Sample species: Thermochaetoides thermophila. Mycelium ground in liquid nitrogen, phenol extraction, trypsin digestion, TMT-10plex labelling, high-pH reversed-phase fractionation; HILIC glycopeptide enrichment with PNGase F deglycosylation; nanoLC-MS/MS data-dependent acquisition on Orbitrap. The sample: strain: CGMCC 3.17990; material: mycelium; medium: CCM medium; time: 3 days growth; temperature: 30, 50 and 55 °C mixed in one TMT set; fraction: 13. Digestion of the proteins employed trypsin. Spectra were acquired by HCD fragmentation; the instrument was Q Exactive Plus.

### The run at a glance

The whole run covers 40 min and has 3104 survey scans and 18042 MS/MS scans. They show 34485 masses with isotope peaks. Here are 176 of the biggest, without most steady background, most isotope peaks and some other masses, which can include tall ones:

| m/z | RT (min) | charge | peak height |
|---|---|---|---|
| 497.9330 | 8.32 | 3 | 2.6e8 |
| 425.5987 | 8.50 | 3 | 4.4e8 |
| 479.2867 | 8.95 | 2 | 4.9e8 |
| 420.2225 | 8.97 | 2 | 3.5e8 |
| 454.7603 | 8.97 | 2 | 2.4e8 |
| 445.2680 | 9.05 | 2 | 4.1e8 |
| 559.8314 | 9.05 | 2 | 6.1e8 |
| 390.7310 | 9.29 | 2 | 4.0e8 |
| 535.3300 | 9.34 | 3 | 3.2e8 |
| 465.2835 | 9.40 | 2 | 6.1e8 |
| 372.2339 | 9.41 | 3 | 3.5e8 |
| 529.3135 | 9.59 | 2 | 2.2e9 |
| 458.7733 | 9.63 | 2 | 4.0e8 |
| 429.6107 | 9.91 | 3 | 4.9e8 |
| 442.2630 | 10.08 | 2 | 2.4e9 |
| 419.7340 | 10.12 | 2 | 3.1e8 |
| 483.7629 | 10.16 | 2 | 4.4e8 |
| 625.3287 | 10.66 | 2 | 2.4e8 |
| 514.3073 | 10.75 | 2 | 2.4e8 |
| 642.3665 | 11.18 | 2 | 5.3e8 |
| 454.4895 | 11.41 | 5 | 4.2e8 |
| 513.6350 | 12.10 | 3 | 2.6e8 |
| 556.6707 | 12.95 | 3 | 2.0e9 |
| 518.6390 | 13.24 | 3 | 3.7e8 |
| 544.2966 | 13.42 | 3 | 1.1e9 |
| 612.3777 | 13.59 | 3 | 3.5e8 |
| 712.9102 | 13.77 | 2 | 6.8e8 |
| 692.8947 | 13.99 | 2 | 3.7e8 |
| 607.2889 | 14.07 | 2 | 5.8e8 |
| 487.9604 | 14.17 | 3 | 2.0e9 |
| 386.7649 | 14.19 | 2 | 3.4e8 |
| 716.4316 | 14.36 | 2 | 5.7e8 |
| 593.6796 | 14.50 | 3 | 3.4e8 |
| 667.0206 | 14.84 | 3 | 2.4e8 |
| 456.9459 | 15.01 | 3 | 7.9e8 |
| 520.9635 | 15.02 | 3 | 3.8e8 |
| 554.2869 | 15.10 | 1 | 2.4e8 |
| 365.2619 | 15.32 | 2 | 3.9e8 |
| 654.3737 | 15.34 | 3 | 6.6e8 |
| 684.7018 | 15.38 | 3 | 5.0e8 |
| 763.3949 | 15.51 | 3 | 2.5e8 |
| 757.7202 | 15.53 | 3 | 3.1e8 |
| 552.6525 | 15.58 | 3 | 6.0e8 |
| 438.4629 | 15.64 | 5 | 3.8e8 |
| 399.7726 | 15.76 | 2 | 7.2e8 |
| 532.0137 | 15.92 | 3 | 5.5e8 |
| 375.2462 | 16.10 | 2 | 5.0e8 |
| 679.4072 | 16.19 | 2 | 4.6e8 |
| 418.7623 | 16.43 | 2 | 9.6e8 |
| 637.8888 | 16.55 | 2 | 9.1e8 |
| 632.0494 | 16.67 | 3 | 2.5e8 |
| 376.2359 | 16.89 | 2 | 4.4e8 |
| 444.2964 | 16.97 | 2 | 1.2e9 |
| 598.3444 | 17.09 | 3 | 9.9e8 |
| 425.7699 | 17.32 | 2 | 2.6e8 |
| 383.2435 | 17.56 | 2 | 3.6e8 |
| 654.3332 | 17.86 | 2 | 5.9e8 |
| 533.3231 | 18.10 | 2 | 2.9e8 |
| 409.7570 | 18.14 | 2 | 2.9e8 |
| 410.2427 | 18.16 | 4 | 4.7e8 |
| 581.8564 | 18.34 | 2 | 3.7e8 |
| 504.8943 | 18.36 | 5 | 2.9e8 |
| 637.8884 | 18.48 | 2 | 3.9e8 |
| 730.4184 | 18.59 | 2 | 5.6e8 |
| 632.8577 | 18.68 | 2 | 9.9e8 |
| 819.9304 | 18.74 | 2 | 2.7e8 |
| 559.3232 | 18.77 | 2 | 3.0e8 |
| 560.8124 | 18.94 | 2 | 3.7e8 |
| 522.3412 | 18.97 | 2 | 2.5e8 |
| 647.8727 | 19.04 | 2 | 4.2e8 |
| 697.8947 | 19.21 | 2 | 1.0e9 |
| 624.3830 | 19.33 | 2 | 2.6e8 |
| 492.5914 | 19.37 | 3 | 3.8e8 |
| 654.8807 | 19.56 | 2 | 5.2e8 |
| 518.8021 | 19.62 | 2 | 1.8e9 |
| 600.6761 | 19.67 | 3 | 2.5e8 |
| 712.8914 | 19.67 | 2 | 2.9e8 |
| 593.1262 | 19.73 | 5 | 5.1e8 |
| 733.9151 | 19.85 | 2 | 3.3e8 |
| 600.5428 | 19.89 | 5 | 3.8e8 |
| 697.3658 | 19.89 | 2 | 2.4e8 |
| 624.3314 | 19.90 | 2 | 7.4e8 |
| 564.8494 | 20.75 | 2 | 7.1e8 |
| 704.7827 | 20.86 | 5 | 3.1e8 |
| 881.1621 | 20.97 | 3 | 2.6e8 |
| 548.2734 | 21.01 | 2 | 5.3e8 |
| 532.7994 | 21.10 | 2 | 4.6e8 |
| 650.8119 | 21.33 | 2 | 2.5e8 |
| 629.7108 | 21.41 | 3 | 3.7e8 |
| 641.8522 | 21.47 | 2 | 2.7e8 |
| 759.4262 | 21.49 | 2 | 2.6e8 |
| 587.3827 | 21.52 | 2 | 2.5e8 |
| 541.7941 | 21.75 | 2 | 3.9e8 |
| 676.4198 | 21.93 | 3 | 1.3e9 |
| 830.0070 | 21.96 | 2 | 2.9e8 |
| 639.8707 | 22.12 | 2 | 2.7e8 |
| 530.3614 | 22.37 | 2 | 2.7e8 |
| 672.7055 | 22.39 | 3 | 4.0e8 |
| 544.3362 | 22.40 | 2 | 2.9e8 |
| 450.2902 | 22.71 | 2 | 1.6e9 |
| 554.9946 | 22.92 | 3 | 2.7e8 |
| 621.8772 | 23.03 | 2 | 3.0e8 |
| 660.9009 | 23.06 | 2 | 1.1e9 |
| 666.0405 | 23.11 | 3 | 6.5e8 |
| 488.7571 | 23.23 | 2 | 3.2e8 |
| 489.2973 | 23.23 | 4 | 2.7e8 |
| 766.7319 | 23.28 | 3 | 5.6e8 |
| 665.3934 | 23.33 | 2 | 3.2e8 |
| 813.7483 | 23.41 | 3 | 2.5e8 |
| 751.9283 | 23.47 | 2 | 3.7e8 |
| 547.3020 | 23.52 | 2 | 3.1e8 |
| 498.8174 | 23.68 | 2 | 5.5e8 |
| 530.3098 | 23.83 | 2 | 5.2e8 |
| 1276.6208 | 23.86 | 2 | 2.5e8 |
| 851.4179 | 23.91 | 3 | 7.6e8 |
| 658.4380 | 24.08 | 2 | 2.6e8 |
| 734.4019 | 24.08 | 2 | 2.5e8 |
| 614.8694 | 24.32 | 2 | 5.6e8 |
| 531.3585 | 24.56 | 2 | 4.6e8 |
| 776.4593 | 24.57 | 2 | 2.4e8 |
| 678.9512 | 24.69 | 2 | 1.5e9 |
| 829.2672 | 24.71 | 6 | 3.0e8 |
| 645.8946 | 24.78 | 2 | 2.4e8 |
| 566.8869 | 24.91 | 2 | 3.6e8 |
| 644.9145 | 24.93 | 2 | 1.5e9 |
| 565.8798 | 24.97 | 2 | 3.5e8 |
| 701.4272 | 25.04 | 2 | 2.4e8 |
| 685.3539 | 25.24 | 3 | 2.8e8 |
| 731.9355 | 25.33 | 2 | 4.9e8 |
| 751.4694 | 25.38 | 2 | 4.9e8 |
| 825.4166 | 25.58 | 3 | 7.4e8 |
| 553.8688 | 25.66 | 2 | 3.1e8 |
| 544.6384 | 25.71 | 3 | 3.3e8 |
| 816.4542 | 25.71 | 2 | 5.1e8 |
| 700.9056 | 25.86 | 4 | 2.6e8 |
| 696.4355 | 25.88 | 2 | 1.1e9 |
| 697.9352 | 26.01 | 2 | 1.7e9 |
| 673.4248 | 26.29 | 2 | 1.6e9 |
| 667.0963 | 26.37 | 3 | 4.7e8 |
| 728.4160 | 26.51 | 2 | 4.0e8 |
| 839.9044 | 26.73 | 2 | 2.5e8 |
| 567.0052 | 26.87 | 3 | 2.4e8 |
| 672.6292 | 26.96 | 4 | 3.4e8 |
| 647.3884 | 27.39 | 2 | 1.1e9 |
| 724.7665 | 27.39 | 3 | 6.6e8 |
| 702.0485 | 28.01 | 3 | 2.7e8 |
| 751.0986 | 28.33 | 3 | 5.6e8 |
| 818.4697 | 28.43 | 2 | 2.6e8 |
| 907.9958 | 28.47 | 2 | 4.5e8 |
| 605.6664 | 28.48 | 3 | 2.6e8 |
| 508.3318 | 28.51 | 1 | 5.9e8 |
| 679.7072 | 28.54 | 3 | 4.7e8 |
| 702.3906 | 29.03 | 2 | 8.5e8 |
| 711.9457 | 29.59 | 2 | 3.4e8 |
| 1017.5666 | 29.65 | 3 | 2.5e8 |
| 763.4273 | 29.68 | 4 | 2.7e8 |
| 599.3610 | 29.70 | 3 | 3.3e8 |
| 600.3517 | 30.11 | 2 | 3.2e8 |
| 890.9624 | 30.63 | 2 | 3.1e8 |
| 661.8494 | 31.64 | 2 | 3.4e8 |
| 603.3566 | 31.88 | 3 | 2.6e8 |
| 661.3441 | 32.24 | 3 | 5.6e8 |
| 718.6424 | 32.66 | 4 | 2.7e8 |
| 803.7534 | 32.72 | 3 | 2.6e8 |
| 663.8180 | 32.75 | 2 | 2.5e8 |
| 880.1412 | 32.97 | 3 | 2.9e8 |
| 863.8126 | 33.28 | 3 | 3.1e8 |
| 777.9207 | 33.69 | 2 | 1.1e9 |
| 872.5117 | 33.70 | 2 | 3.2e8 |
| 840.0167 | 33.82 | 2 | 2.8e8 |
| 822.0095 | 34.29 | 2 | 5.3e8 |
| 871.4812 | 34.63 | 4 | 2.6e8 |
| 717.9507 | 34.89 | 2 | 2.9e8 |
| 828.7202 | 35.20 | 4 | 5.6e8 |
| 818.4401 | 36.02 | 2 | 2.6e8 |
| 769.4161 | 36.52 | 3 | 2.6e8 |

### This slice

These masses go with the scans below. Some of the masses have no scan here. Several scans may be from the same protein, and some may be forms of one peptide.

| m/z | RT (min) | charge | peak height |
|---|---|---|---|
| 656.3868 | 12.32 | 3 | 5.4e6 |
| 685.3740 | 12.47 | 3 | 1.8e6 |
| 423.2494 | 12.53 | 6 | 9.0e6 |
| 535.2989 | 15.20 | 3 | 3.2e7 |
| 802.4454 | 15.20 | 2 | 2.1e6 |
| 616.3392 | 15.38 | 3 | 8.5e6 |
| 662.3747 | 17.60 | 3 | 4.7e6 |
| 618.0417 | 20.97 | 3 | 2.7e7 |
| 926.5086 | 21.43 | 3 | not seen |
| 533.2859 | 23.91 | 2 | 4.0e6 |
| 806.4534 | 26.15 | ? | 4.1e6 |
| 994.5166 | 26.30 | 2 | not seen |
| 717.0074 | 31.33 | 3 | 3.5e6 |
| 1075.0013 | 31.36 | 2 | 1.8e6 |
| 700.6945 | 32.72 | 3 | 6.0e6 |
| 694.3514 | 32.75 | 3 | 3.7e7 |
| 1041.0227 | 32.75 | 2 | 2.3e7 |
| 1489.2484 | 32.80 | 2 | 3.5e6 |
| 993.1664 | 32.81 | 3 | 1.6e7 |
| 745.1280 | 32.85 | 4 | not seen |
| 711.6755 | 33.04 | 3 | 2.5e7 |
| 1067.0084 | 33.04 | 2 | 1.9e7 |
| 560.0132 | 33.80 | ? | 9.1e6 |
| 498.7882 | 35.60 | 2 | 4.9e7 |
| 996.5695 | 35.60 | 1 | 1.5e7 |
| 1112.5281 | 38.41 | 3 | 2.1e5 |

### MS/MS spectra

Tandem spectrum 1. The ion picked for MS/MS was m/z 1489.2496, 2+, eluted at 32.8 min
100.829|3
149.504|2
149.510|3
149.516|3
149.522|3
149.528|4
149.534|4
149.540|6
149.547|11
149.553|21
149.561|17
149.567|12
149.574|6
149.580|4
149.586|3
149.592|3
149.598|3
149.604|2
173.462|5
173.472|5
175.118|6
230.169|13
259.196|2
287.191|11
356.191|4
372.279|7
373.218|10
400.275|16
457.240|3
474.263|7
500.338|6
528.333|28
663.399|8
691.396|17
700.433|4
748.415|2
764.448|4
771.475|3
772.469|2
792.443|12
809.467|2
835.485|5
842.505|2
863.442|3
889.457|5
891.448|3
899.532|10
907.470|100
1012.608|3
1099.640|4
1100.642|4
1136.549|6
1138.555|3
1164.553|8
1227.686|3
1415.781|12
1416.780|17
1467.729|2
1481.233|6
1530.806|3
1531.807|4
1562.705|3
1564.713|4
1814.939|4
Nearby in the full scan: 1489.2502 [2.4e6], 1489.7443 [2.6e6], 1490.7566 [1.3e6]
ID: [TMT6plex]-GLQYTDPC[Carbamidomethyl]PWDSTQSLGAALLTPTR (very strong)
Matched peaks: 907.470 [b6], 528.333 [b3], 1416.780 [y14 13C], 691.396 [b4], 400.275 [b2], 230.169 [intact tag], 792.443 [b5], 1415.781 [y14], 287.191 [b1], 373.218 [y3], 899.532 [y9], 1164.553 [b8], 663.399 [a4], 372.279 [a2], 474.263 [y4], 500.338 [a3], 1136.549 [a8], 175.118 [y1], 889.457 [b6-H2O], 764.448 [a5], 1100.642 [y11 13C], 356.191 [y3-NH3], 1531.807 [y15 13C], 700.433 [y6], 1099.640 [y11], 771.475 [y7], 1562.705 [b11], 457.240 [y4-NH3], 1530.806 [y15], 1012.608 [y10], 259.196 [a1], 842.505 [y8]

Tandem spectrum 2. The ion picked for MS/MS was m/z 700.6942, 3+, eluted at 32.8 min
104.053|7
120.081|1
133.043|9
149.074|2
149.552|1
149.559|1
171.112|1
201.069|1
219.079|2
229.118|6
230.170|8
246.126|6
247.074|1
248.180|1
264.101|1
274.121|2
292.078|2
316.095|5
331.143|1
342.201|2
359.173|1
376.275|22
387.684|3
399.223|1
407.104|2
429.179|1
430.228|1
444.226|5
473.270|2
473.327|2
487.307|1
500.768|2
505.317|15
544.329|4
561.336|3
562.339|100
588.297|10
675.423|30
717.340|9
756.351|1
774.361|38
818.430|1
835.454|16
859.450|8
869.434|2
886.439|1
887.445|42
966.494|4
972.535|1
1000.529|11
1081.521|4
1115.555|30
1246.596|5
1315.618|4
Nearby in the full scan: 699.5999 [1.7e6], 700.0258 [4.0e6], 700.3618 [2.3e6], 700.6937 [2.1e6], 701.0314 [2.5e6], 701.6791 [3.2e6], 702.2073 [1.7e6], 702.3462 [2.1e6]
ID: [TMT6plex]-GWDEGLLDM[Oxidation]C[Carbamidomethyl]IGEK[TMT6plex] as its M+3 isotope (strong)
Matched peaks: 562.339 [y3], 887.445 [b6], 774.361 [b5], 1115.555 [b8], 675.423 [y4], 376.275 [y1], 835.454 [y5], 505.317 [y2], 1000.529 [b7], 588.297 [b3], 717.340 [b4], 133.043 [C(cam) immonium], 859.450 [a6], 230.170 [intact tag], 104.053 [M immonium], 246.126 [internal C[Carbamidomethyl]I-CO], 229.118 [internal LD], 544.329 [y3-H2O], 869.434 [b6-H2O], 473.270 [b2], 342.201 [internal LLD], 274.121 [internal C[Carbamidomethyl]I], 171.112 [internal GL], 487.307 [y2-H2O], 399.223 [internal GLLD], 818.430 [y5-NH3], 972.535 [a7], 756.351 [b5-H2O], 331.143 [internal C[Carbamidomethyl]IG]

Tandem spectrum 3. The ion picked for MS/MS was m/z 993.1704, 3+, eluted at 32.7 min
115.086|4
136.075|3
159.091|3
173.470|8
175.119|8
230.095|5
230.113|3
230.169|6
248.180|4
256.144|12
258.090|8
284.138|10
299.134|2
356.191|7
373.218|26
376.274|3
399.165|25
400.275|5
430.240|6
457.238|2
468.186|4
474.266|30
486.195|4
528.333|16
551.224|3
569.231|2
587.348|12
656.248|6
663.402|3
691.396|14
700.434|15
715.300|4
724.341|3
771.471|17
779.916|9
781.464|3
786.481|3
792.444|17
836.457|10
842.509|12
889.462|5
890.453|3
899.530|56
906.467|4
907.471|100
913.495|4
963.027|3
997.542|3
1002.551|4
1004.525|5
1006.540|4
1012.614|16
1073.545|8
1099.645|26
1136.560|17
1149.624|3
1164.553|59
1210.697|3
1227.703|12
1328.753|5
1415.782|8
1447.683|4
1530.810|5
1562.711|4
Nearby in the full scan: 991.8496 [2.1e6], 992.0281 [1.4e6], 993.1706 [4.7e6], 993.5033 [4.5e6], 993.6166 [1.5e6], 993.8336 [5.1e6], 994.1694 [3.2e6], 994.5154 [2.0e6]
The same neutral mass as scan 1, in a different charge state and at about the same time. Shared peaks include that scan's y6, y7, y8, y9, y10, y11, y14 and y15.
ID: [TMT6plex]-GLQYTDPC[Carbamidomethyl]PWDSTQSLGAALLTPTR (very strong)
Matched peaks: 907.471 [b6], 1164.553 [b8], 899.530 [y9], 474.266 [y4], 373.218 [y3], 1099.645 [y11], 399.165 [internal PWD], 771.471 [y7], 1136.560 [a8], 792.444 [b5], 1012.614 [y10], 528.333 [b3], 700.434 [y6], 691.396 [b4], 1227.703 [y12], 256.144 [internal PW-CO], 842.509 [y8], 587.348 [y5], 284.138 [internal PW], 1415.782 [y14], 258.090 [internal PC[Carbamidomethyl]], 175.119 [y1], 356.191 [y3-NH3], 656.248 [internal PC[Carbamidomethyl]PWD], 230.169 [intact tag], 889.462 [b6-H2O], 400.275 [b2], 1328.753 [y13], 230.095 [internal PC[Carbamidomethyl]-CO], 1530.810 [y15], 1004.525 [b7], 1447.683 [b10], 486.195 [internal PWDS], 1562.711 [b11], 715.300 [internal PWDSTQ], 663.402 [a4], 136.075 [Y immonium], 159.091 [W immonium], 230.113 [internal TQ], 457.238 [y4-NH3]

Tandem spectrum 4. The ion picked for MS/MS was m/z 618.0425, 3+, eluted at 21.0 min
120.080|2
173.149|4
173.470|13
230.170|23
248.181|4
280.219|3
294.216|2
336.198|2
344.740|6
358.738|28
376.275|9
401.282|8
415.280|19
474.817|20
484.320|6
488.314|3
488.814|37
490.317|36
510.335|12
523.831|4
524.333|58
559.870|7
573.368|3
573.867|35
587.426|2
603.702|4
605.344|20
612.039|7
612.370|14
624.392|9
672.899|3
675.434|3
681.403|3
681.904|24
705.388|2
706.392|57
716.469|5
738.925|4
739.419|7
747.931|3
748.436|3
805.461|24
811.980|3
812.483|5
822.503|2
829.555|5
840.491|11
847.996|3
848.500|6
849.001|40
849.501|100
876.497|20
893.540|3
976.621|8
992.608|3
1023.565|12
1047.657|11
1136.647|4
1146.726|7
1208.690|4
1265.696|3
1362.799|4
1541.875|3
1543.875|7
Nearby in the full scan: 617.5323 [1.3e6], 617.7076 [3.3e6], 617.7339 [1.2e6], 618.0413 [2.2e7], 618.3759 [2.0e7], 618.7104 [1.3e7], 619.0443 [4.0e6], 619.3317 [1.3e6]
ID: [TMT6plex]-K[TMT6plex]ELFAVTDNK[TMT6plex] (very strong)
Matched peaks: 524.333 [b5^2], 706.392 [y4], 488.814 [b4^2], 490.317 [y2], 573.867 [b6^2], 358.738 [b2^2], 681.904 [b8^2], 805.461 [y5], 230.170 [intact tag], 876.497 [y6], 605.344 [y3], 415.280 [b3^2], 612.370 [precursor-NH3^3], 1023.565 [y7], 1047.657 [b5], 376.275 [y1], 624.392 [b7^2], 976.621 [b4], 612.039 [precursor-H2O^3], 1146.726 [b6], 716.469 [b2], 829.555 [b3], 738.925 [b9^2], 1362.799 [b8], 1136.647 [y8], 1265.696 [y9], 672.899 [b8-H2O^2], 587.426 [b1], 120.080 [F immonium], 294.216 [b1^2]

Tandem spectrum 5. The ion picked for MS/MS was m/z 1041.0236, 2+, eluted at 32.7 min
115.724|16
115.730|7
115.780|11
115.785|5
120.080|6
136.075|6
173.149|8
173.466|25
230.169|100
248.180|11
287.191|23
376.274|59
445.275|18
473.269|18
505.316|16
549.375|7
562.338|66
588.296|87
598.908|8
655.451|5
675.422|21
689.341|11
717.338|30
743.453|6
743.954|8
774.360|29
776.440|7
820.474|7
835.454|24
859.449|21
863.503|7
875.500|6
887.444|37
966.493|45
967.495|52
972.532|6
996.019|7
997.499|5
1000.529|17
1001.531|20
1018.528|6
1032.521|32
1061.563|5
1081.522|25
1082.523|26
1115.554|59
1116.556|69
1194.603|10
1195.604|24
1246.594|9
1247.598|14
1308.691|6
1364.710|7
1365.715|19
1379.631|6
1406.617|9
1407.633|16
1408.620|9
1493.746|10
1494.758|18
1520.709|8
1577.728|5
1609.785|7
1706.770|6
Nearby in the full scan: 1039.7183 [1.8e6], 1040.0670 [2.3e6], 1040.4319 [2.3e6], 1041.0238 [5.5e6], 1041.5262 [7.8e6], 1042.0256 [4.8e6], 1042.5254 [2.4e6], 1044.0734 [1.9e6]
ID: [TMT6plex]-GWDEGLLDMC[Carbamidomethyl]IGEK[TMT6plex] (very strong)
Matched peaks: 230.169 [intact tag], 588.296 [b3], 1116.556 [b8 13C], 562.338 [y3], 1115.554 [b8], 376.274 [y1], 967.495 [y6 13C], 966.493 [y6], 887.444 [b6], 717.338 [b4], 774.360 [b5], 1082.523 [y7 13C], 1081.522 [y7], 835.454 [y5], 287.191 [b1], 859.449 [a6], 675.422 [y4], 1001.531 [b7 13C], 473.269 [b2], 445.275 [a2], 1000.529 [b7], 505.316 [y2], 1247.598 [b9 13C], 689.341 [a4], 1194.603 [y8], 1493.746 [y11], 1246.594 [b9], 1406.617 [b10], 1364.710 [y10], 972.532 [a7]

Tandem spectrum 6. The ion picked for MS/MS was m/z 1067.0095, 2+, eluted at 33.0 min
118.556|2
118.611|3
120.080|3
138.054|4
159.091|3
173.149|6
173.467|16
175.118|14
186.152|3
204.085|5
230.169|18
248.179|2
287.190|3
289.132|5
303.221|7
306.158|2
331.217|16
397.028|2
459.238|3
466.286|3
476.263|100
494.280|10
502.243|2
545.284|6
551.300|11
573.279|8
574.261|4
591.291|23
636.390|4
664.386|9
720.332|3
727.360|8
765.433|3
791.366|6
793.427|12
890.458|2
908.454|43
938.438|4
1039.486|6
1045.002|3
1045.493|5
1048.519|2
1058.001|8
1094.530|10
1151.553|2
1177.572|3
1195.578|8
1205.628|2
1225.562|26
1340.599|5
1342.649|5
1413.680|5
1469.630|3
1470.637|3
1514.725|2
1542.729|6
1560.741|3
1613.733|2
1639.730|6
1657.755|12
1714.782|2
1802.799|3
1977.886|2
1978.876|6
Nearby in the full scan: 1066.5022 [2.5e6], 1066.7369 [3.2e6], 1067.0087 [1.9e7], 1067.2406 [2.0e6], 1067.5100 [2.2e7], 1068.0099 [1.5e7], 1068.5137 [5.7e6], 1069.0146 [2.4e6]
ID: [TMT6plex]-TYGLEDWTFAEN[Deamidated]GLMR (very strong)
Matched peaks: 476.263 [y4], 908.454 [b6], 1225.562 [y10], 591.291 [y5], 230.169 [intact tag], 331.217 [b1], 175.118 [y1], 793.427 [b5], 1657.755 [b12], 551.300 [b3], 494.280 [b2], 1094.530 [b7], 664.386 [b4], 1195.578 [b8], 1058.001 [precursor-H2O^2], 303.221 [a1], 1039.486 [y9], 1639.730 [y14], 1542.729 [b11], 791.366 [y7], 1340.599 [y11], 289.132 [y2-NH3], 1342.649 [b9], 1413.680 [b10], 574.261 [y5-NH3], 636.390 [a4], 938.438 [y8], 466.286 [a2], 1470.637 [y12 13C], 1802.799 [y15], 1177.572 [b8-H2O], 720.332 [y6], 1469.630 [y12], 120.080 [F immonium], 765.433 [a5], 459.238 [y4-NH3], 159.091 [W immonium], 1514.725 [a11], 306.158 [y2], 1714.782 [b13]

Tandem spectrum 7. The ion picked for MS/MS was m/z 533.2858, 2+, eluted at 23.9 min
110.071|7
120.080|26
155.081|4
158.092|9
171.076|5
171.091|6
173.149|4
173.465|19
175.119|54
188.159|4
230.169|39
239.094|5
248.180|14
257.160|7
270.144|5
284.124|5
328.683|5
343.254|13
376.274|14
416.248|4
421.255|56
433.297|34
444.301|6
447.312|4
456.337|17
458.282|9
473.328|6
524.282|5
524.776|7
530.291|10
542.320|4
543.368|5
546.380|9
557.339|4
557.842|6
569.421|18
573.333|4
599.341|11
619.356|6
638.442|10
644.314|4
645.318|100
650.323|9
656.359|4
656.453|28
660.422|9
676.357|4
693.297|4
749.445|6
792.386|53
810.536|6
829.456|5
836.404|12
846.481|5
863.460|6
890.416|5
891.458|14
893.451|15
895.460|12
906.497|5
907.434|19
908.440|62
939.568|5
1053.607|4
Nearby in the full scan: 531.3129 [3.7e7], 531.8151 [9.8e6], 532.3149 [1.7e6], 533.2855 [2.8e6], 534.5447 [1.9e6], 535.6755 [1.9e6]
ID: no peptide assigned

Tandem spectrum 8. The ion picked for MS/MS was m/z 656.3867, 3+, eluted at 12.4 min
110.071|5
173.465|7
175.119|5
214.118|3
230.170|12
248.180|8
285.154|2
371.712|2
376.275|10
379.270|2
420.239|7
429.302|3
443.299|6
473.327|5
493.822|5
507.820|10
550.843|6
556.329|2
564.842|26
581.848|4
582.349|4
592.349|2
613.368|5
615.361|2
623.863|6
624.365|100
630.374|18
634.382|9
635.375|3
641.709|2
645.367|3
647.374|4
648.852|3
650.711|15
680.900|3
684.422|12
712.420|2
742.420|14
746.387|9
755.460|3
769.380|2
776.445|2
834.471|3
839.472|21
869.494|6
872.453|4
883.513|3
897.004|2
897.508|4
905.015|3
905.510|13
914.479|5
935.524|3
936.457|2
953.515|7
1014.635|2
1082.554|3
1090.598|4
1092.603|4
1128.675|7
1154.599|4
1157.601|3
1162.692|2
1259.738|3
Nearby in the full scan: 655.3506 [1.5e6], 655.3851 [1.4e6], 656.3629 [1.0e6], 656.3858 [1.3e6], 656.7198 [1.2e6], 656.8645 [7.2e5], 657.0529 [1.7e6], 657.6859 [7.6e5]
ID: no peptide assigned

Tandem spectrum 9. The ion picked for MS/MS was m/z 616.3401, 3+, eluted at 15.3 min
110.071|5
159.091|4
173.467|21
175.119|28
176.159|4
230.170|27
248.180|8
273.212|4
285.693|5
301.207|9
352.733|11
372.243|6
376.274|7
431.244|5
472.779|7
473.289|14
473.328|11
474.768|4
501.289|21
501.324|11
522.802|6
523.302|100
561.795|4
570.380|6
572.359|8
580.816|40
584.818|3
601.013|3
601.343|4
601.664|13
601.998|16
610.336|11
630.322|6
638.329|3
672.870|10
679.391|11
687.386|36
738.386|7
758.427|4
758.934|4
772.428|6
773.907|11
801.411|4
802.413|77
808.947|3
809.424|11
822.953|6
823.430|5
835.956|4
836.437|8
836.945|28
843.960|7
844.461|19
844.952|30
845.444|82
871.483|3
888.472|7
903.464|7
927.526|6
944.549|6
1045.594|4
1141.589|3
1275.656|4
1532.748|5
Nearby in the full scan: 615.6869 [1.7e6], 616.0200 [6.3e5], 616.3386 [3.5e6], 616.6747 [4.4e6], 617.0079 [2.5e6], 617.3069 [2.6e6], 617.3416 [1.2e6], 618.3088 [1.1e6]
ID: [TMT6plex]-AATVDDTPK[TMT6plex]WER (very strong)
Matched peaks: 523.302 [y6^2], 802.413 [b6], 580.816 [y7^2], 687.386 [b5], 175.119 [y1], 836.945 [b11^2], 230.170 [intact tag], 473.289 [b3], 610.336 [precursor-H2O^3], 773.907 [y11^2], 679.391 [b9^2], 301.207 [b1], 572.359 [b4], 472.779 [y5^2], 738.386 [y10^2], 903.464 [b7], 927.526 [y5-NH3], 944.549 [y5], 372.243 [b2], 772.428 [b10^2], 1275.656 [y8], 273.212 [a1], 159.091 [W immonium], 1045.594 [y6], 638.329 [y8^2]

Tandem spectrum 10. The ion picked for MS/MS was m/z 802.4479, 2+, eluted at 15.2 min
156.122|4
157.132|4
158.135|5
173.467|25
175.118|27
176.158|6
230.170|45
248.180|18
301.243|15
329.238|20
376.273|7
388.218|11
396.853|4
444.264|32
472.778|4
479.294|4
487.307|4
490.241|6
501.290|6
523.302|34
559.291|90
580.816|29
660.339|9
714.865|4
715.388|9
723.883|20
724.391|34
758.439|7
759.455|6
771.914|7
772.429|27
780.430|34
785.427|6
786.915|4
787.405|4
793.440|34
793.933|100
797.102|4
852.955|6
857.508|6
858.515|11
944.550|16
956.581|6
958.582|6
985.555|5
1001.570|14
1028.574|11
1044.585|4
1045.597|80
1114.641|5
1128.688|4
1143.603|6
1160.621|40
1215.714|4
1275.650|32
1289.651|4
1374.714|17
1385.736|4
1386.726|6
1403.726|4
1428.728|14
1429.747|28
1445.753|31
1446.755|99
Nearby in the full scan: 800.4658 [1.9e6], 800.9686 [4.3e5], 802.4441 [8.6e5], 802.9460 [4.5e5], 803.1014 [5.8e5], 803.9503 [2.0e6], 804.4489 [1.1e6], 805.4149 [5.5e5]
Against scan 9, this peptide measures about 243.12 Da lighter. Recurring here: scan 9's y1, y5, y5^2, y6, y6^2, y7^2 and y8. Shifted by that mass, divided by the ion's charge: that scan's b4 to 329.238 (b1 here), b5 to 444.264 (b2 here), b6 to 559.291 (b3 here), b7 to 660.339 (b4 here), b11^2 to 715.388 (b8^2 here).
ID: [TMT6plex]-VDDTPK[TMT6plex]WER (very strong)
Matched peaks: 793.933 [precursor-NH3^2], 559.291 [b3], 1045.597 [y6], 230.170 [intact tag], 1160.621 [y7], 793.440 [precursor-H2O^2], 523.302 [y6^2], 444.264 [b2], 1275.650 [y8], 580.816 [y7^2], 175.118 [y1], 329.238 [b1], 944.550 [y5], 301.243 [a1], 1028.574 [y6-NH3], 715.388 [b8^2], 660.339 [b4], 1143.603 [y7-NH3], 490.241 [y3], 1114.641 [b6], 472.778 [y5^2]

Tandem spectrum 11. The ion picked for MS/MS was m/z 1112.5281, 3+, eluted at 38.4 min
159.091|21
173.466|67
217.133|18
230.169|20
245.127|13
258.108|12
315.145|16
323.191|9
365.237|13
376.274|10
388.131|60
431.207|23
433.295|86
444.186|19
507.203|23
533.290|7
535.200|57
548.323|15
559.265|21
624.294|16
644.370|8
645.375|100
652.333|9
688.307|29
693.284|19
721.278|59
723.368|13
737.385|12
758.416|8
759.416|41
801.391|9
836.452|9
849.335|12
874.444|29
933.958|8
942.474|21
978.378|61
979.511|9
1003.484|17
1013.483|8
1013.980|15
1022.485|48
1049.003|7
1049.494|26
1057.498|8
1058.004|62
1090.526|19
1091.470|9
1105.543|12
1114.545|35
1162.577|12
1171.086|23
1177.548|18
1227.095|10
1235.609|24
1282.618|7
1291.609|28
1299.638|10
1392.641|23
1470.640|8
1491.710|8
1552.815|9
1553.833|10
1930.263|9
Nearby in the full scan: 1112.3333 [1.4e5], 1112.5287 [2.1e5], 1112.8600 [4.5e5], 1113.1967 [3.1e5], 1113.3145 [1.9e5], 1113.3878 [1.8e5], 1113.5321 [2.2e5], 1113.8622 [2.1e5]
ID: [TMT6plex]-C[Carbamidomethyl]FPFWQELLAC[Carbamidomethyl]YVTNSSEDNPDGK[TMT6plex] (very strong)
Matched peaks: 645.375 [y4], 433.295 [y2], 759.416 [y5], 688.307 [y11-NH3^2], 874.444 [y6], 431.207 [internal PFW], 1392.641 [y11], 159.091 [W immonium], 559.265 [internal PFWQ], 230.169 [intact tag], 444.186 [internal WQE], 1090.526 [y8], 1177.548 [y9], 1003.484 [y7], 548.323 [y3], 376.274 [y1], 801.391 [internal PFWQEL], 323.191 [y4^2], 1491.710 [y12]

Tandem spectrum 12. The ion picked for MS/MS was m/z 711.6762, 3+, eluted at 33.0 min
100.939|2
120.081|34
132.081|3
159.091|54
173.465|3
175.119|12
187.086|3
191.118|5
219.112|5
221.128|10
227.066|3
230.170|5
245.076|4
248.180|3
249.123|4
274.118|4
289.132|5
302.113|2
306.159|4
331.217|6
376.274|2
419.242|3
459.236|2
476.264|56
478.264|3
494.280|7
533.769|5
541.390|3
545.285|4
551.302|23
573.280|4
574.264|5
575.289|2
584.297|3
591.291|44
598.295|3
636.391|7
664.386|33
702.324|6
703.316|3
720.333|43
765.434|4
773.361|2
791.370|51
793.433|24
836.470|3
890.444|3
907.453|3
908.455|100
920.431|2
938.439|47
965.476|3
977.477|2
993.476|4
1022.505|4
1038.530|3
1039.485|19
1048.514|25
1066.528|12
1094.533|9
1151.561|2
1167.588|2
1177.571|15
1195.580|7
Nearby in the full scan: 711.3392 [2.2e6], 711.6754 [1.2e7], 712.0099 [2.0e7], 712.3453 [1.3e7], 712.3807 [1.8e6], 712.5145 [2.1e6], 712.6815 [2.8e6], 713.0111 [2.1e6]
The same neutral mass as scan 6, in a different charge state and at about the same time. The peaks in common include scan 6's y1, y2, y4, y5, y6, y7, y8 and y9.
ID: [TMT6plex]-TYGLEDWTFAEN[Deamidated]GLMR (very strong)
Matched peaks: 908.455 [b6], 476.264 [y4], 159.091 [W immonium], 791.370 [y7], 938.439 [y8], 591.291 [y5], 720.333 [y6], 120.081 [F immonium], 664.386 [b4], 793.433 [b5], 551.302 [b3], 1039.485 [y9], 1177.571 [b8-H2O], 175.119 [y1], 221.128 [internal TF-CO], 1094.533 [b7], 636.391 [a4], 1195.580 [b8], 494.280 [b2], 702.324 [y6-H2O], 331.217 [b1], 191.118 [internal FA-CO], 574.264 [y5-NH3], 230.170 [intact tag], 289.132 [y2-NH3], 219.112 [internal FA], 274.118 [internal DW-CO], 306.159 [y2], 245.076 [internal ED], 765.434 [a5], 249.123 [internal TF], 890.444 [b6-H2O], 227.066 [internal ED-H2O], 419.242 [y3], 920.431 [y8-H2O], 773.361 [y7-H2O], 302.113 [internal DW], 1167.588 [a8], 459.236 [y4-NH3]

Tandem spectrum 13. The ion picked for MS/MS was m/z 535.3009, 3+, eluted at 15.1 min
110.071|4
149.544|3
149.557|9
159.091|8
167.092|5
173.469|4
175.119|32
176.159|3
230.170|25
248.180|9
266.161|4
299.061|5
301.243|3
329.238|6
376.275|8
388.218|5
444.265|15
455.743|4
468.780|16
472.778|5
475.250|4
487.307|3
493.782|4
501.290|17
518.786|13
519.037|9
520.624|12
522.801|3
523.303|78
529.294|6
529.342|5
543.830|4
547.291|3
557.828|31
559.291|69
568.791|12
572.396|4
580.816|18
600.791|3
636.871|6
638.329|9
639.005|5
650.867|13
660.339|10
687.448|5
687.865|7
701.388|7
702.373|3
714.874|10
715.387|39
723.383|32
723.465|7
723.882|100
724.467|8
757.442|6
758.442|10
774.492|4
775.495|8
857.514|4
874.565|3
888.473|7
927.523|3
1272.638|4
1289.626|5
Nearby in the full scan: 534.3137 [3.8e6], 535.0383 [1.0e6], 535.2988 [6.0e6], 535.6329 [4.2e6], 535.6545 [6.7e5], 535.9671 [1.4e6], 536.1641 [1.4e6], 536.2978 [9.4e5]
Same neutral mass as scan 10, at another charge and at about the same time. Shared peaks include that scan's b2, b3, b4, b8^2, y1, y5^2, y6^2 and y7^2.
ID: [TMT6plex]-VDDTPK[TMT6plex]WER (very strong)
Matched peaks: 523.303 [y6^2], 559.291 [b3], 715.387 [b8^2], 175.119 [y1], 557.828 [b6^2], 230.170 [intact tag], 580.816 [y7^2], 444.265 [b2], 650.867 [b7^2], 660.339 [b4], 638.329 [y8^2], 159.091 [W immonium], 529.294 [precursor-H2O^3], 329.238 [b1], 472.778 [y5^2], 927.523 [y5-NH3], 301.243 [a1]

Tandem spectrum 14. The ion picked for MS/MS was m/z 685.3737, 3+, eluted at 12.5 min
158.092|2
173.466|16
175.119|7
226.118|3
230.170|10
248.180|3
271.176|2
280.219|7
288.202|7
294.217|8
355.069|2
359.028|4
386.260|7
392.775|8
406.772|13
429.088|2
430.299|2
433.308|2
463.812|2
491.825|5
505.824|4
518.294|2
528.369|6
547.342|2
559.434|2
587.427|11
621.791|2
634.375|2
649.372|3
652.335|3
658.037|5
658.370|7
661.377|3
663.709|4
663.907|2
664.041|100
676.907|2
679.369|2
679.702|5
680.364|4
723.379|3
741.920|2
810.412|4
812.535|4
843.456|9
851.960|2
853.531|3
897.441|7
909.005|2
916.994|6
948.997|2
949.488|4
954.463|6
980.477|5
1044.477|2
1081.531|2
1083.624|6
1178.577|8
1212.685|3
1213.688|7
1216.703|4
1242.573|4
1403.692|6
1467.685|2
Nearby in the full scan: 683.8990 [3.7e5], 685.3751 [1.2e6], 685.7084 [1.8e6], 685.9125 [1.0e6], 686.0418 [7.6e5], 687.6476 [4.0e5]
ID: [TMT6plex]-K[TMT6plex]PQPTM[Oxidation]SSAGSYGLR (very strong)
Matched peaks: 664.041 [precursor-CH4SO^3], 406.772 [b3^2], 587.427 [b1], 230.170 [intact tag], 1178.577 [y12-CH4SO], 294.217 [b1^2], 175.119 [y1], 897.441 [y9], 288.202 [y2], 1403.692 [y14-CH4SO], 679.702 [precursor-NH3^3], 980.477 [y10-CH4SO], 810.412 [y8], 812.535 [b3], 505.824 [b5^2], 1242.573 [y12], 723.379 [y7], 652.335 [y6], 1044.477 [y10], 679.369 [precursor-H2O^3], 1467.685 [y14], 1081.531 [y11-CH4SO], 621.791 [y12^2], 271.176 [y2-NH3], 158.092 [y1-NH3], 559.434 [a1]

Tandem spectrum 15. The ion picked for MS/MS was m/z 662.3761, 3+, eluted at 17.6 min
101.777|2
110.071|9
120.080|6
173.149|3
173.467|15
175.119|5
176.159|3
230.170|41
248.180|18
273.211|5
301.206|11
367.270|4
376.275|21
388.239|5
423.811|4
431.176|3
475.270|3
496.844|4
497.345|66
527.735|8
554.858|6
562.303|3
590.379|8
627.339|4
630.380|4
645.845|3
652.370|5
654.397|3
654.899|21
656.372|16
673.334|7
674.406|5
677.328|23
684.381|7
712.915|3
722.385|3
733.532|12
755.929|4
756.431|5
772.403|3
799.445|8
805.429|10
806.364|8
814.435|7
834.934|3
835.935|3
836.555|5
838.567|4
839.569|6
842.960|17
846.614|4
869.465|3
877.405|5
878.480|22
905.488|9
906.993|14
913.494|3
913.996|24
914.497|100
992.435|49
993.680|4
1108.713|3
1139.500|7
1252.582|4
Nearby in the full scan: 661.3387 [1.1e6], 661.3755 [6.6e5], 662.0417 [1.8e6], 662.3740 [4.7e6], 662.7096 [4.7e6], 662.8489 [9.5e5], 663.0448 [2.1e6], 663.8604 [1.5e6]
ID: [TMT6plex]-ASSSDEADFIK[TMT6plex]K[TMT6plex] (very strong)
Matched peaks: 497.345 [y4^2], 992.435 [b8], 230.170 [intact tag], 677.328 [b5], 376.275 [y1], 654.899 [y7^2], 842.960 [y11^2], 656.372 [precursor-H2O^3], 733.532 [y2], 301.206 [b1], 805.429 [b11^2], 590.379 [y6^2], 799.445 [y10^2], 806.364 [b6], 1139.500 [b9], 554.858 [y5^2], 120.080 [F immonium], 388.239 [b2], 756.431 [y9^2 13C], 273.211 [a1], 877.405 [b7], 423.811 [y3^2], 993.680 [y4], 1252.582 [b10], 846.614 [y3], 755.929 [y9^2], 367.270 [y2^2], 475.270 [b3], 562.303 [b4], 1108.713 [y5]

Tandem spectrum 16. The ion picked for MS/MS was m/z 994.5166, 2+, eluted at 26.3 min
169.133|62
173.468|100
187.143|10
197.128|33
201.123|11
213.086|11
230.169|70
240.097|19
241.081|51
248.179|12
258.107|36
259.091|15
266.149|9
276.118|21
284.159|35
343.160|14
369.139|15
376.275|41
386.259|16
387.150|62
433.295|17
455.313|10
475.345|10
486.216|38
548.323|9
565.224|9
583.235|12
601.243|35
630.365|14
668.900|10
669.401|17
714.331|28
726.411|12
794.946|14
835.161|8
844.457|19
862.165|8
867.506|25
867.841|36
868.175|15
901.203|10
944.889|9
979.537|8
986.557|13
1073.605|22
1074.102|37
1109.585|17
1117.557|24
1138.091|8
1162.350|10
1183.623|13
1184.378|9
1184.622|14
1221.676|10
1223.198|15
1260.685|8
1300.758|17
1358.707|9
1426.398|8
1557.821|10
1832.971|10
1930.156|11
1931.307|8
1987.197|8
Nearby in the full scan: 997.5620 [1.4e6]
ID: no confident match

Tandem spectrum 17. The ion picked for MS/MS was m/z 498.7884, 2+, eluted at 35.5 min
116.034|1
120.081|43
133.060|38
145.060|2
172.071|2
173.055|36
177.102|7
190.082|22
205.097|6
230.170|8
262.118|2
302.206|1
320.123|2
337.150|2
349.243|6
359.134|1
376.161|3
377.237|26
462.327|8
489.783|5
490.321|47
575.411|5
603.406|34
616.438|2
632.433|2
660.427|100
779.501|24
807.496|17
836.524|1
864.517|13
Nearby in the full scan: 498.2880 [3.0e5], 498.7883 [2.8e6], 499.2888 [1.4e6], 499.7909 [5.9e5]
ID: [TMT6plex]-FLLGFGN (strong) / [TMT6plex]-FILGFGN (very weak)
These differ only by I and L, which have the same mass.
Matched peaks (best match): 660.427 [b4], 490.321 [b2], 120.081 [F immonium], 133.060 [y1], 173.055 [y2-NH3], 603.406 [b3], 377.237 [b1], 779.501 [a5], 190.082 [y2], 807.496 [b5], 864.517 [b6], 230.170 [intact tag], 462.327 [a2], 177.102 [internal GF-CO], 205.097 [internal GF], 349.243 [a1], 575.411 [a3], 489.783 [precursor-H2O^2], 376.161 [y4-H2O], 320.123 [y3-NH3], 262.118 [internal GFG], 337.150 [y3], 172.071 [y2-H2O], 632.433 [a4], 116.034 [y1-NH3], 836.524 [a6]

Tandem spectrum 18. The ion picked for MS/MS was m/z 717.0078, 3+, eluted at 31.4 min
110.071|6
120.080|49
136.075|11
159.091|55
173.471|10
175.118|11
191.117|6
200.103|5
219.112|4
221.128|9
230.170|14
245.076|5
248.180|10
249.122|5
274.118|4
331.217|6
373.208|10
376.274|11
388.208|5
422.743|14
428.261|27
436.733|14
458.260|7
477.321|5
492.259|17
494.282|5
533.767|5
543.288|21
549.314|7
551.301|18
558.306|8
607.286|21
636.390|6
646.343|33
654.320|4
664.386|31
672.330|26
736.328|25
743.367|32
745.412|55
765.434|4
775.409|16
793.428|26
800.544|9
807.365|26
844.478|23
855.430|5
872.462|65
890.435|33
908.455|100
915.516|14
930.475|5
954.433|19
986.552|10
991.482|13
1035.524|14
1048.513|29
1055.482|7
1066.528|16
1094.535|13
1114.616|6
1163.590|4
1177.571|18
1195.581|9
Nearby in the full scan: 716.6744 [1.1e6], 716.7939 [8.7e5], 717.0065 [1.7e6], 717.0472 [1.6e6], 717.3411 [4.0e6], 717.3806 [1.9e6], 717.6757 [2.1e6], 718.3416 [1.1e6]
Against scan 12, the neutral mass is about 15.99 Da heavier. The peaks in common include scan 12's b2, b3, b4, b5, b6, b7, b8 and y1. Shifted by that mass: scan 12's y4 to 492.259, y5 to 607.286, y6 to 736.328, y7 to 807.365, y8 to 954.433.
ID: [TMT6plex]-TYGLEDWTFAEN[Deamidated]GLM[Oxidation]R (very strong)
Matched peaks: 908.455 [b6], 159.091 [W immonium], 120.080 [F immonium], 890.435 [y8-CH4SO], 743.367 [y7-CH4SO], 664.386 [b4], 428.261 [y4-CH4SO], 807.365 [y7], 672.330 [y6-CH4SO], 793.428 [b5], 736.328 [y6], 543.288 [y5-CH4SO], 607.286 [y5], 954.433 [y8], 1177.571 [b8-H2O], 551.301 [b3], 492.259 [y4], 230.170 [intact tag], 991.482 [y9-CH4SO], 1094.535 [b7], 175.118 [y1], 136.075 [Y immonium], 1195.581 [b8], 221.128 [internal TF-CO], 1055.482 [y9], 191.117 [internal FA-CO], 331.217 [b1], 636.390 [a4], 494.282 [b2], 249.122 [internal TF], 245.076 [internal ED], 765.434 [a5], 219.112 [internal FA]

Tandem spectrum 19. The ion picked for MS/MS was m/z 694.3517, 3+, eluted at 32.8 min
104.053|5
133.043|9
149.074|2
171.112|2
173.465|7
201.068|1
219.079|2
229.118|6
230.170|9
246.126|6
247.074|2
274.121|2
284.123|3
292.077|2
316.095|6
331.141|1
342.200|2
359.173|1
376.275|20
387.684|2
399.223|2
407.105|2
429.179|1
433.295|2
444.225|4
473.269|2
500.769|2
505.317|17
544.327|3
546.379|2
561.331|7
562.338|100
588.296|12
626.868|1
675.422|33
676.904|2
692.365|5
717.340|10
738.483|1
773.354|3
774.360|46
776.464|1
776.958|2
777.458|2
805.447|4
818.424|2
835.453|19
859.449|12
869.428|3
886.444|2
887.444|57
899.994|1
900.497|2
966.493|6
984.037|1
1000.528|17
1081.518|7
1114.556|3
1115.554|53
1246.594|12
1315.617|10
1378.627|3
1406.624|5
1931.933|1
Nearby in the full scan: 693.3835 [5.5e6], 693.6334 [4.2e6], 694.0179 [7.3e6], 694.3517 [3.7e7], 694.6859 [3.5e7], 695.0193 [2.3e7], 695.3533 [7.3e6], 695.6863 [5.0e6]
Same neutral mass as scan 5, in a different charge state and at about the same time. Shared peaks include that scan's b10, y1, y2, y3, y4, y5, y6 and y7.
ID: [TMT6plex]-GWDEGLLDMC[Carbamidomethyl]IGEK[TMT6plex] (very strong)
Matched peaks: 562.338 [y3], 887.444 [b6], 1115.554 [b8], 774.360 [b5], 675.422 [y4], 376.275 [y1], 835.453 [y5], 1000.528 [b7], 505.317 [y2], 859.449 [a6], 588.296 [b3], 1246.594 [b9], 717.340 [b4], 133.043 [C(cam) immonium], 230.170 [intact tag], 1081.518 [y7], 246.126 [internal C[Carbamidomethyl]I-CO], 229.118 [internal LD], 966.493 [y6], 1406.624 [b10], 104.053 [M immonium], 544.327 [y3-H2O], 869.428 [b6-H2O], 1378.627 [a10], 292.077 [internal MC[Carbamidomethyl]], 219.079 [internal DM-CO], 818.424 [y5-NH3], 473.269 [b2], 407.105 [internal DMC[Carbamidomethyl]], 247.074 [internal DM], 399.223 [internal GLLD], 171.112 [internal GL], 342.200 [internal LLD], 274.121 [internal C[Carbamidomethyl]I], 331.141 [internal C[Carbamidomethyl]IG]

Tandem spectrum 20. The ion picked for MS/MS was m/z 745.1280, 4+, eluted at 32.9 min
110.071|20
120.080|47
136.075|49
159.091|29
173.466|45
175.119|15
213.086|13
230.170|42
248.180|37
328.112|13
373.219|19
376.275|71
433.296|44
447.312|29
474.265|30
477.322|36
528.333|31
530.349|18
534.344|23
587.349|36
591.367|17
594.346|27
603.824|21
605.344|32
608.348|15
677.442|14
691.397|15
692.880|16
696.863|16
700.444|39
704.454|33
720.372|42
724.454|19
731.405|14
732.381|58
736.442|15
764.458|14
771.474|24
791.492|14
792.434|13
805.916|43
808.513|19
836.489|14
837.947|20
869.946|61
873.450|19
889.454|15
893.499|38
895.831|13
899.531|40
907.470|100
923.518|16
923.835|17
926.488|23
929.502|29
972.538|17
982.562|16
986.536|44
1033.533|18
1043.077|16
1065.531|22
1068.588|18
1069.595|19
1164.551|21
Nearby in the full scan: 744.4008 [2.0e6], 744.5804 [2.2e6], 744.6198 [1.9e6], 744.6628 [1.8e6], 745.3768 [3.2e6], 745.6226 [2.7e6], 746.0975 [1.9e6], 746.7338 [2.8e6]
The same neutral mass as scan 1, at another charge and at about the same time. Recurring here: scan 1's b5, b6, b8, y1, y3, y4, y7 and y9.
ID: [TMT6plex]-GLQYTDPC[Carbamidomethyl]PWDSTQSLGAALLTPTR (very strong)
Matched peaks: 907.470 [b6], 136.075 [Y immonium], 230.170 [intact tag], 899.531 [y9], 587.349 [y5], 605.344 [y12-H2O^2], 528.333 [b3], 474.265 [y4], 159.091 [W immonium], 771.474 [y7], 1164.551 [b8], 373.219 [y3], 691.397 [b4], 175.119 [y1], 889.454 [b6-H2O], 792.434 [b5]

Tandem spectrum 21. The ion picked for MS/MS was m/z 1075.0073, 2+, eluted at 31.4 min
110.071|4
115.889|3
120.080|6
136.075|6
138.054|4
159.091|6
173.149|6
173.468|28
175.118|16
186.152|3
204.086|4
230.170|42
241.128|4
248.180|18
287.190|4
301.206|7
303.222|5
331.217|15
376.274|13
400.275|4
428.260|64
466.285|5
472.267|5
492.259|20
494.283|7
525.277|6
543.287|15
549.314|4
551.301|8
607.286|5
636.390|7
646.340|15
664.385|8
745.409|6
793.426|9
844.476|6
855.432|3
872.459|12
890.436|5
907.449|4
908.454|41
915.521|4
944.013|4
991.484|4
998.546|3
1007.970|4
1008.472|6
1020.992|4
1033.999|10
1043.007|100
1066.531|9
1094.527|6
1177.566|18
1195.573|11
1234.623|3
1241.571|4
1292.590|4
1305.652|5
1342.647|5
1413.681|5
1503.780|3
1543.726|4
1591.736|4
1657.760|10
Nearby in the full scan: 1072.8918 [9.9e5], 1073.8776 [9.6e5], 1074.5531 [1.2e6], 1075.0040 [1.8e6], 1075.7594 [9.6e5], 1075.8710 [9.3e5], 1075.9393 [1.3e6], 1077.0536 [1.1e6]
Same neutral mass as scan 18, at another charge and at about the same time. Shared peaks include that scan's b4, b5, b6, b7, b8, y1, y4 and y5.
ID: [TMT6plex]-TYGLEDWTFAEN[Deamidated]GLM[Oxidation]R (very strong)
Matched peaks: 1043.007 [precursor-CH4SO^2], 428.260 [y4-CH4SO], 230.170 [intact tag], 908.454 [b6], 492.259 [y4], 1177.566 [b8-H2O], 175.118 [y1], 331.217 [b1], 543.287 [y5-CH4SO], 1195.573 [b8], 1657.760 [b12], 793.426 [b5], 1066.531 [a7], 664.385 [b4], 551.301 [b3], 494.283 [b2], 636.390 [a4], 159.091 [W immonium], 120.080 [F immonium], 1094.527 [b7], 136.075 [Y immonium], 1342.647 [b9], 607.286 [y5], 890.436 [b6-H2O], 303.222 [a1], 466.285 [a2], 1413.681 [b10], 1591.736 [y14-CH4SO], 991.484 [y9-CH4SO], 1292.590 [y11-CH4SO]

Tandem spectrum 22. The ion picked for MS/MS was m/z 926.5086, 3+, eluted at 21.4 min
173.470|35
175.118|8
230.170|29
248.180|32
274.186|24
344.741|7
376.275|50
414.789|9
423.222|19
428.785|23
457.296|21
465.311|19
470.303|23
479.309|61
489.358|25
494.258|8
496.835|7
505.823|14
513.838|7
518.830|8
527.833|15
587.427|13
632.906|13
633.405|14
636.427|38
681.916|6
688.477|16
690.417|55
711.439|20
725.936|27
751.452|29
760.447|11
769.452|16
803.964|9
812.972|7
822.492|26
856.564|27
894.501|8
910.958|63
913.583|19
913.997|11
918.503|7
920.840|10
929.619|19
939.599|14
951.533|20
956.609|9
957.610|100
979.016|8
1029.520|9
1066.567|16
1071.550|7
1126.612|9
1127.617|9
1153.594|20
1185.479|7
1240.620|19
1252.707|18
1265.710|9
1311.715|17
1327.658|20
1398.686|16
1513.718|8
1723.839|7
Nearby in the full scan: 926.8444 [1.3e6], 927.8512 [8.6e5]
ID: [TMT6plex]-K[TMT6plex]TPATPPIN[Deamidated]ASSSDEADFIK[TMT6plex] (very strong)
Matched peaks: 957.610 [b5], 910.958 [y15^2], 479.309 [b5^2], 690.417 [b9^2], 376.275 [y1], 636.427 [y3], 230.170 [intact tag], 751.452 [y4], 856.564 [b4], 725.936 [b10^2], 822.492 [y5], 489.358 [y2], 470.303 [b5-H2O^2], 428.785 [b4^2], 1153.594 [y8], 1327.658 [y10], 951.533 [y6], 423.222 [internal PPIN[Deamidated]], 1240.620 [y9], 929.619 [a5], 1398.686 [y11], 688.477 [b2], 1066.567 [y7], 769.452 [b11^2], 527.833 [b6^2], 939.599 [b5-H2O], 633.405 [b8^2 13C], 632.906 [b8^2], 587.427 [b1], 913.997 [b14^2], 760.447 [b11-H2O^2], 920.840 [precursor-NH3^3], 803.964 [b12-H2O^2], 494.258 [internal PPIN[Deamidated]A], 518.830 [b6-H2O^2], 1513.718 [y12], 344.741 [b2^2], 812.972 [b12^2], 1071.550 [b17^2]

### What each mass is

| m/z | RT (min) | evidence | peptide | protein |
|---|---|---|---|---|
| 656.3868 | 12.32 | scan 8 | not assigned | - |
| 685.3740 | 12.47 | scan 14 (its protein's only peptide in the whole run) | [TMT6plex]-K[TMT6plex]PQPTM[Oxidation]SSAGSYGLR | Uncharacterized protein (G0S898) (rests on one peptide) |
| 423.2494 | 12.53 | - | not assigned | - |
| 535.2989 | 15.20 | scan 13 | [TMT6plex]-VDDTPK[TMT6plex]WER | Major facilitator superfamily (MFS) profile domain-containing protein (G0SCI1) |
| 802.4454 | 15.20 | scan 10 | [TMT6plex]-VDDTPK[TMT6plex]WER | Major facilitator superfamily (MFS) profile domain-containing protein (G0SCI1) |
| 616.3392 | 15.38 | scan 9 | [TMT6plex]-AATVDDTPK[TMT6plex]WER | Major facilitator superfamily (MFS) profile domain-containing protein (G0SCI1) |
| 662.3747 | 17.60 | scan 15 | [TMT6plex]-ASSSDEADFIK[TMT6plex]K[TMT6plex] | ATP synthase subunit K, mitochondrial (G0S7L8) |
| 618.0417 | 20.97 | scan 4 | [TMT6plex]-K[TMT6plex]ELFAVTDNK[TMT6plex] | DUF1348-domain-containing protein (G0S1P6) |
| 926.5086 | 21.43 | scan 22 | [TMT6plex]-K[TMT6plex]TPATPPIN[Deamidated]ASSSDEADFIK[TMT6plex] | ATP synthase subunit K, mitochondrial (G0S7L8) |
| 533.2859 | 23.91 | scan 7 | not assigned | - |
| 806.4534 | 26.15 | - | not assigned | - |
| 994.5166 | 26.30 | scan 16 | not assigned | - |
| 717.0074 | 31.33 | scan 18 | [TMT6plex]-TYGLEDWTFAEN[Deamidated]GLM[Oxidation]R | DUF1348-domain-containing protein (G0S1P6) |
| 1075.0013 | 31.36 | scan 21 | [TMT6plex]-TYGLEDWTFAEN[Deamidated]GLM[Oxidation]R | DUF1348-domain-containing protein (G0S1P6) |
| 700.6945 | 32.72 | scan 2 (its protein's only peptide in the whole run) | [TMT6plex]-GWDEGLLDM[Oxidation]C[Carbamidomethyl]IGEK[TMT6plex] as its M+3 isotope | peptidylprolyl isomerase (G0SAX2) (rests on one peptide) |
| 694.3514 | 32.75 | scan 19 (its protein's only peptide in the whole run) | [TMT6plex]-GWDEGLLDMC[Carbamidomethyl]IGEK[TMT6plex] | peptidylprolyl isomerase (G0SAX2) (rests on one peptide) |
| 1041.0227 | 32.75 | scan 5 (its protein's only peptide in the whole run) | [TMT6plex]-GWDEGLLDMC[Carbamidomethyl]IGEK[TMT6plex] | peptidylprolyl isomerase (G0SAX2) (rests on one peptide) |
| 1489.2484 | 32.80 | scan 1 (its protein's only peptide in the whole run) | [TMT6plex]-GLQYTDPC[Carbamidomethyl]PWDSTQSLGAALLTPTR | Putative bifunctional purine biosynthetic protein (G0SHI9) (rests on one peptide) |
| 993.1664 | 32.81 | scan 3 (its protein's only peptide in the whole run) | [TMT6plex]-GLQYTDPC[Carbamidomethyl]PWDSTQSLGAALLTPTR | Putative bifunctional purine biosynthetic protein (G0SHI9) (rests on one peptide) |
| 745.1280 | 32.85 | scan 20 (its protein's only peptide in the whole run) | [TMT6plex]-GLQYTDPC[Carbamidomethyl]PWDSTQSLGAALLTPTR | Putative bifunctional purine biosynthetic protein (G0SHI9) (rests on one peptide) |
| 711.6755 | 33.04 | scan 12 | [TMT6plex]-TYGLEDWTFAEN[Deamidated]GLMR | DUF1348-domain-containing protein (G0S1P6) |
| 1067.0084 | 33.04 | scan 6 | [TMT6plex]-TYGLEDWTFAEN[Deamidated]GLMR | DUF1348-domain-containing protein (G0S1P6) |
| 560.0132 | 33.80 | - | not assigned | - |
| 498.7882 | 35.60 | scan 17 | [TMT6plex]-FLLGFGN | Major facilitator superfamily (MFS) profile domain-containing protein (G0SCI1) |
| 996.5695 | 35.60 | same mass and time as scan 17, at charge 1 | [TMT6plex]-FLLGFGN | Major facilitator superfamily (MFS) profile domain-containing protein (G0SCI1) |
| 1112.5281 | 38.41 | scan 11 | [TMT6plex]-C[Carbamidomethyl]FPFWQELLAC[Carbamidomethyl]YVTNSSEDNPDGK[TMT6plex] | NADH dehydrogenase [ubiquinone] iron-sulfur protein 5 (G0SG48) |

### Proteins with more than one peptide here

- Scans 4, 6, 12, 18 and 21: 2 peptides of DUF1348-domain-containing protein (CTHT_0014350, G0S1P6, Chaetomium thermophilum). These scans cover residues 76-85 and 104-119 of its 153 residues.
- Scans 9, 10, 13 and 17: 3 peptides of Major facilitator superfamily (MFS) profile domain-containing protein (CTHT_0057310, G0SCI1, Chaetomium thermophilum). These scans cover residues 11-22 and 135-141 of its 512 residues.
- Scans 15 and 22: 2 peptides of ATP synthase subunit K, mitochondrial (CTHT_0036790, G0S7L8, Chaetomium thermophilum). These scans cover residues 38-58 of its 74 residues.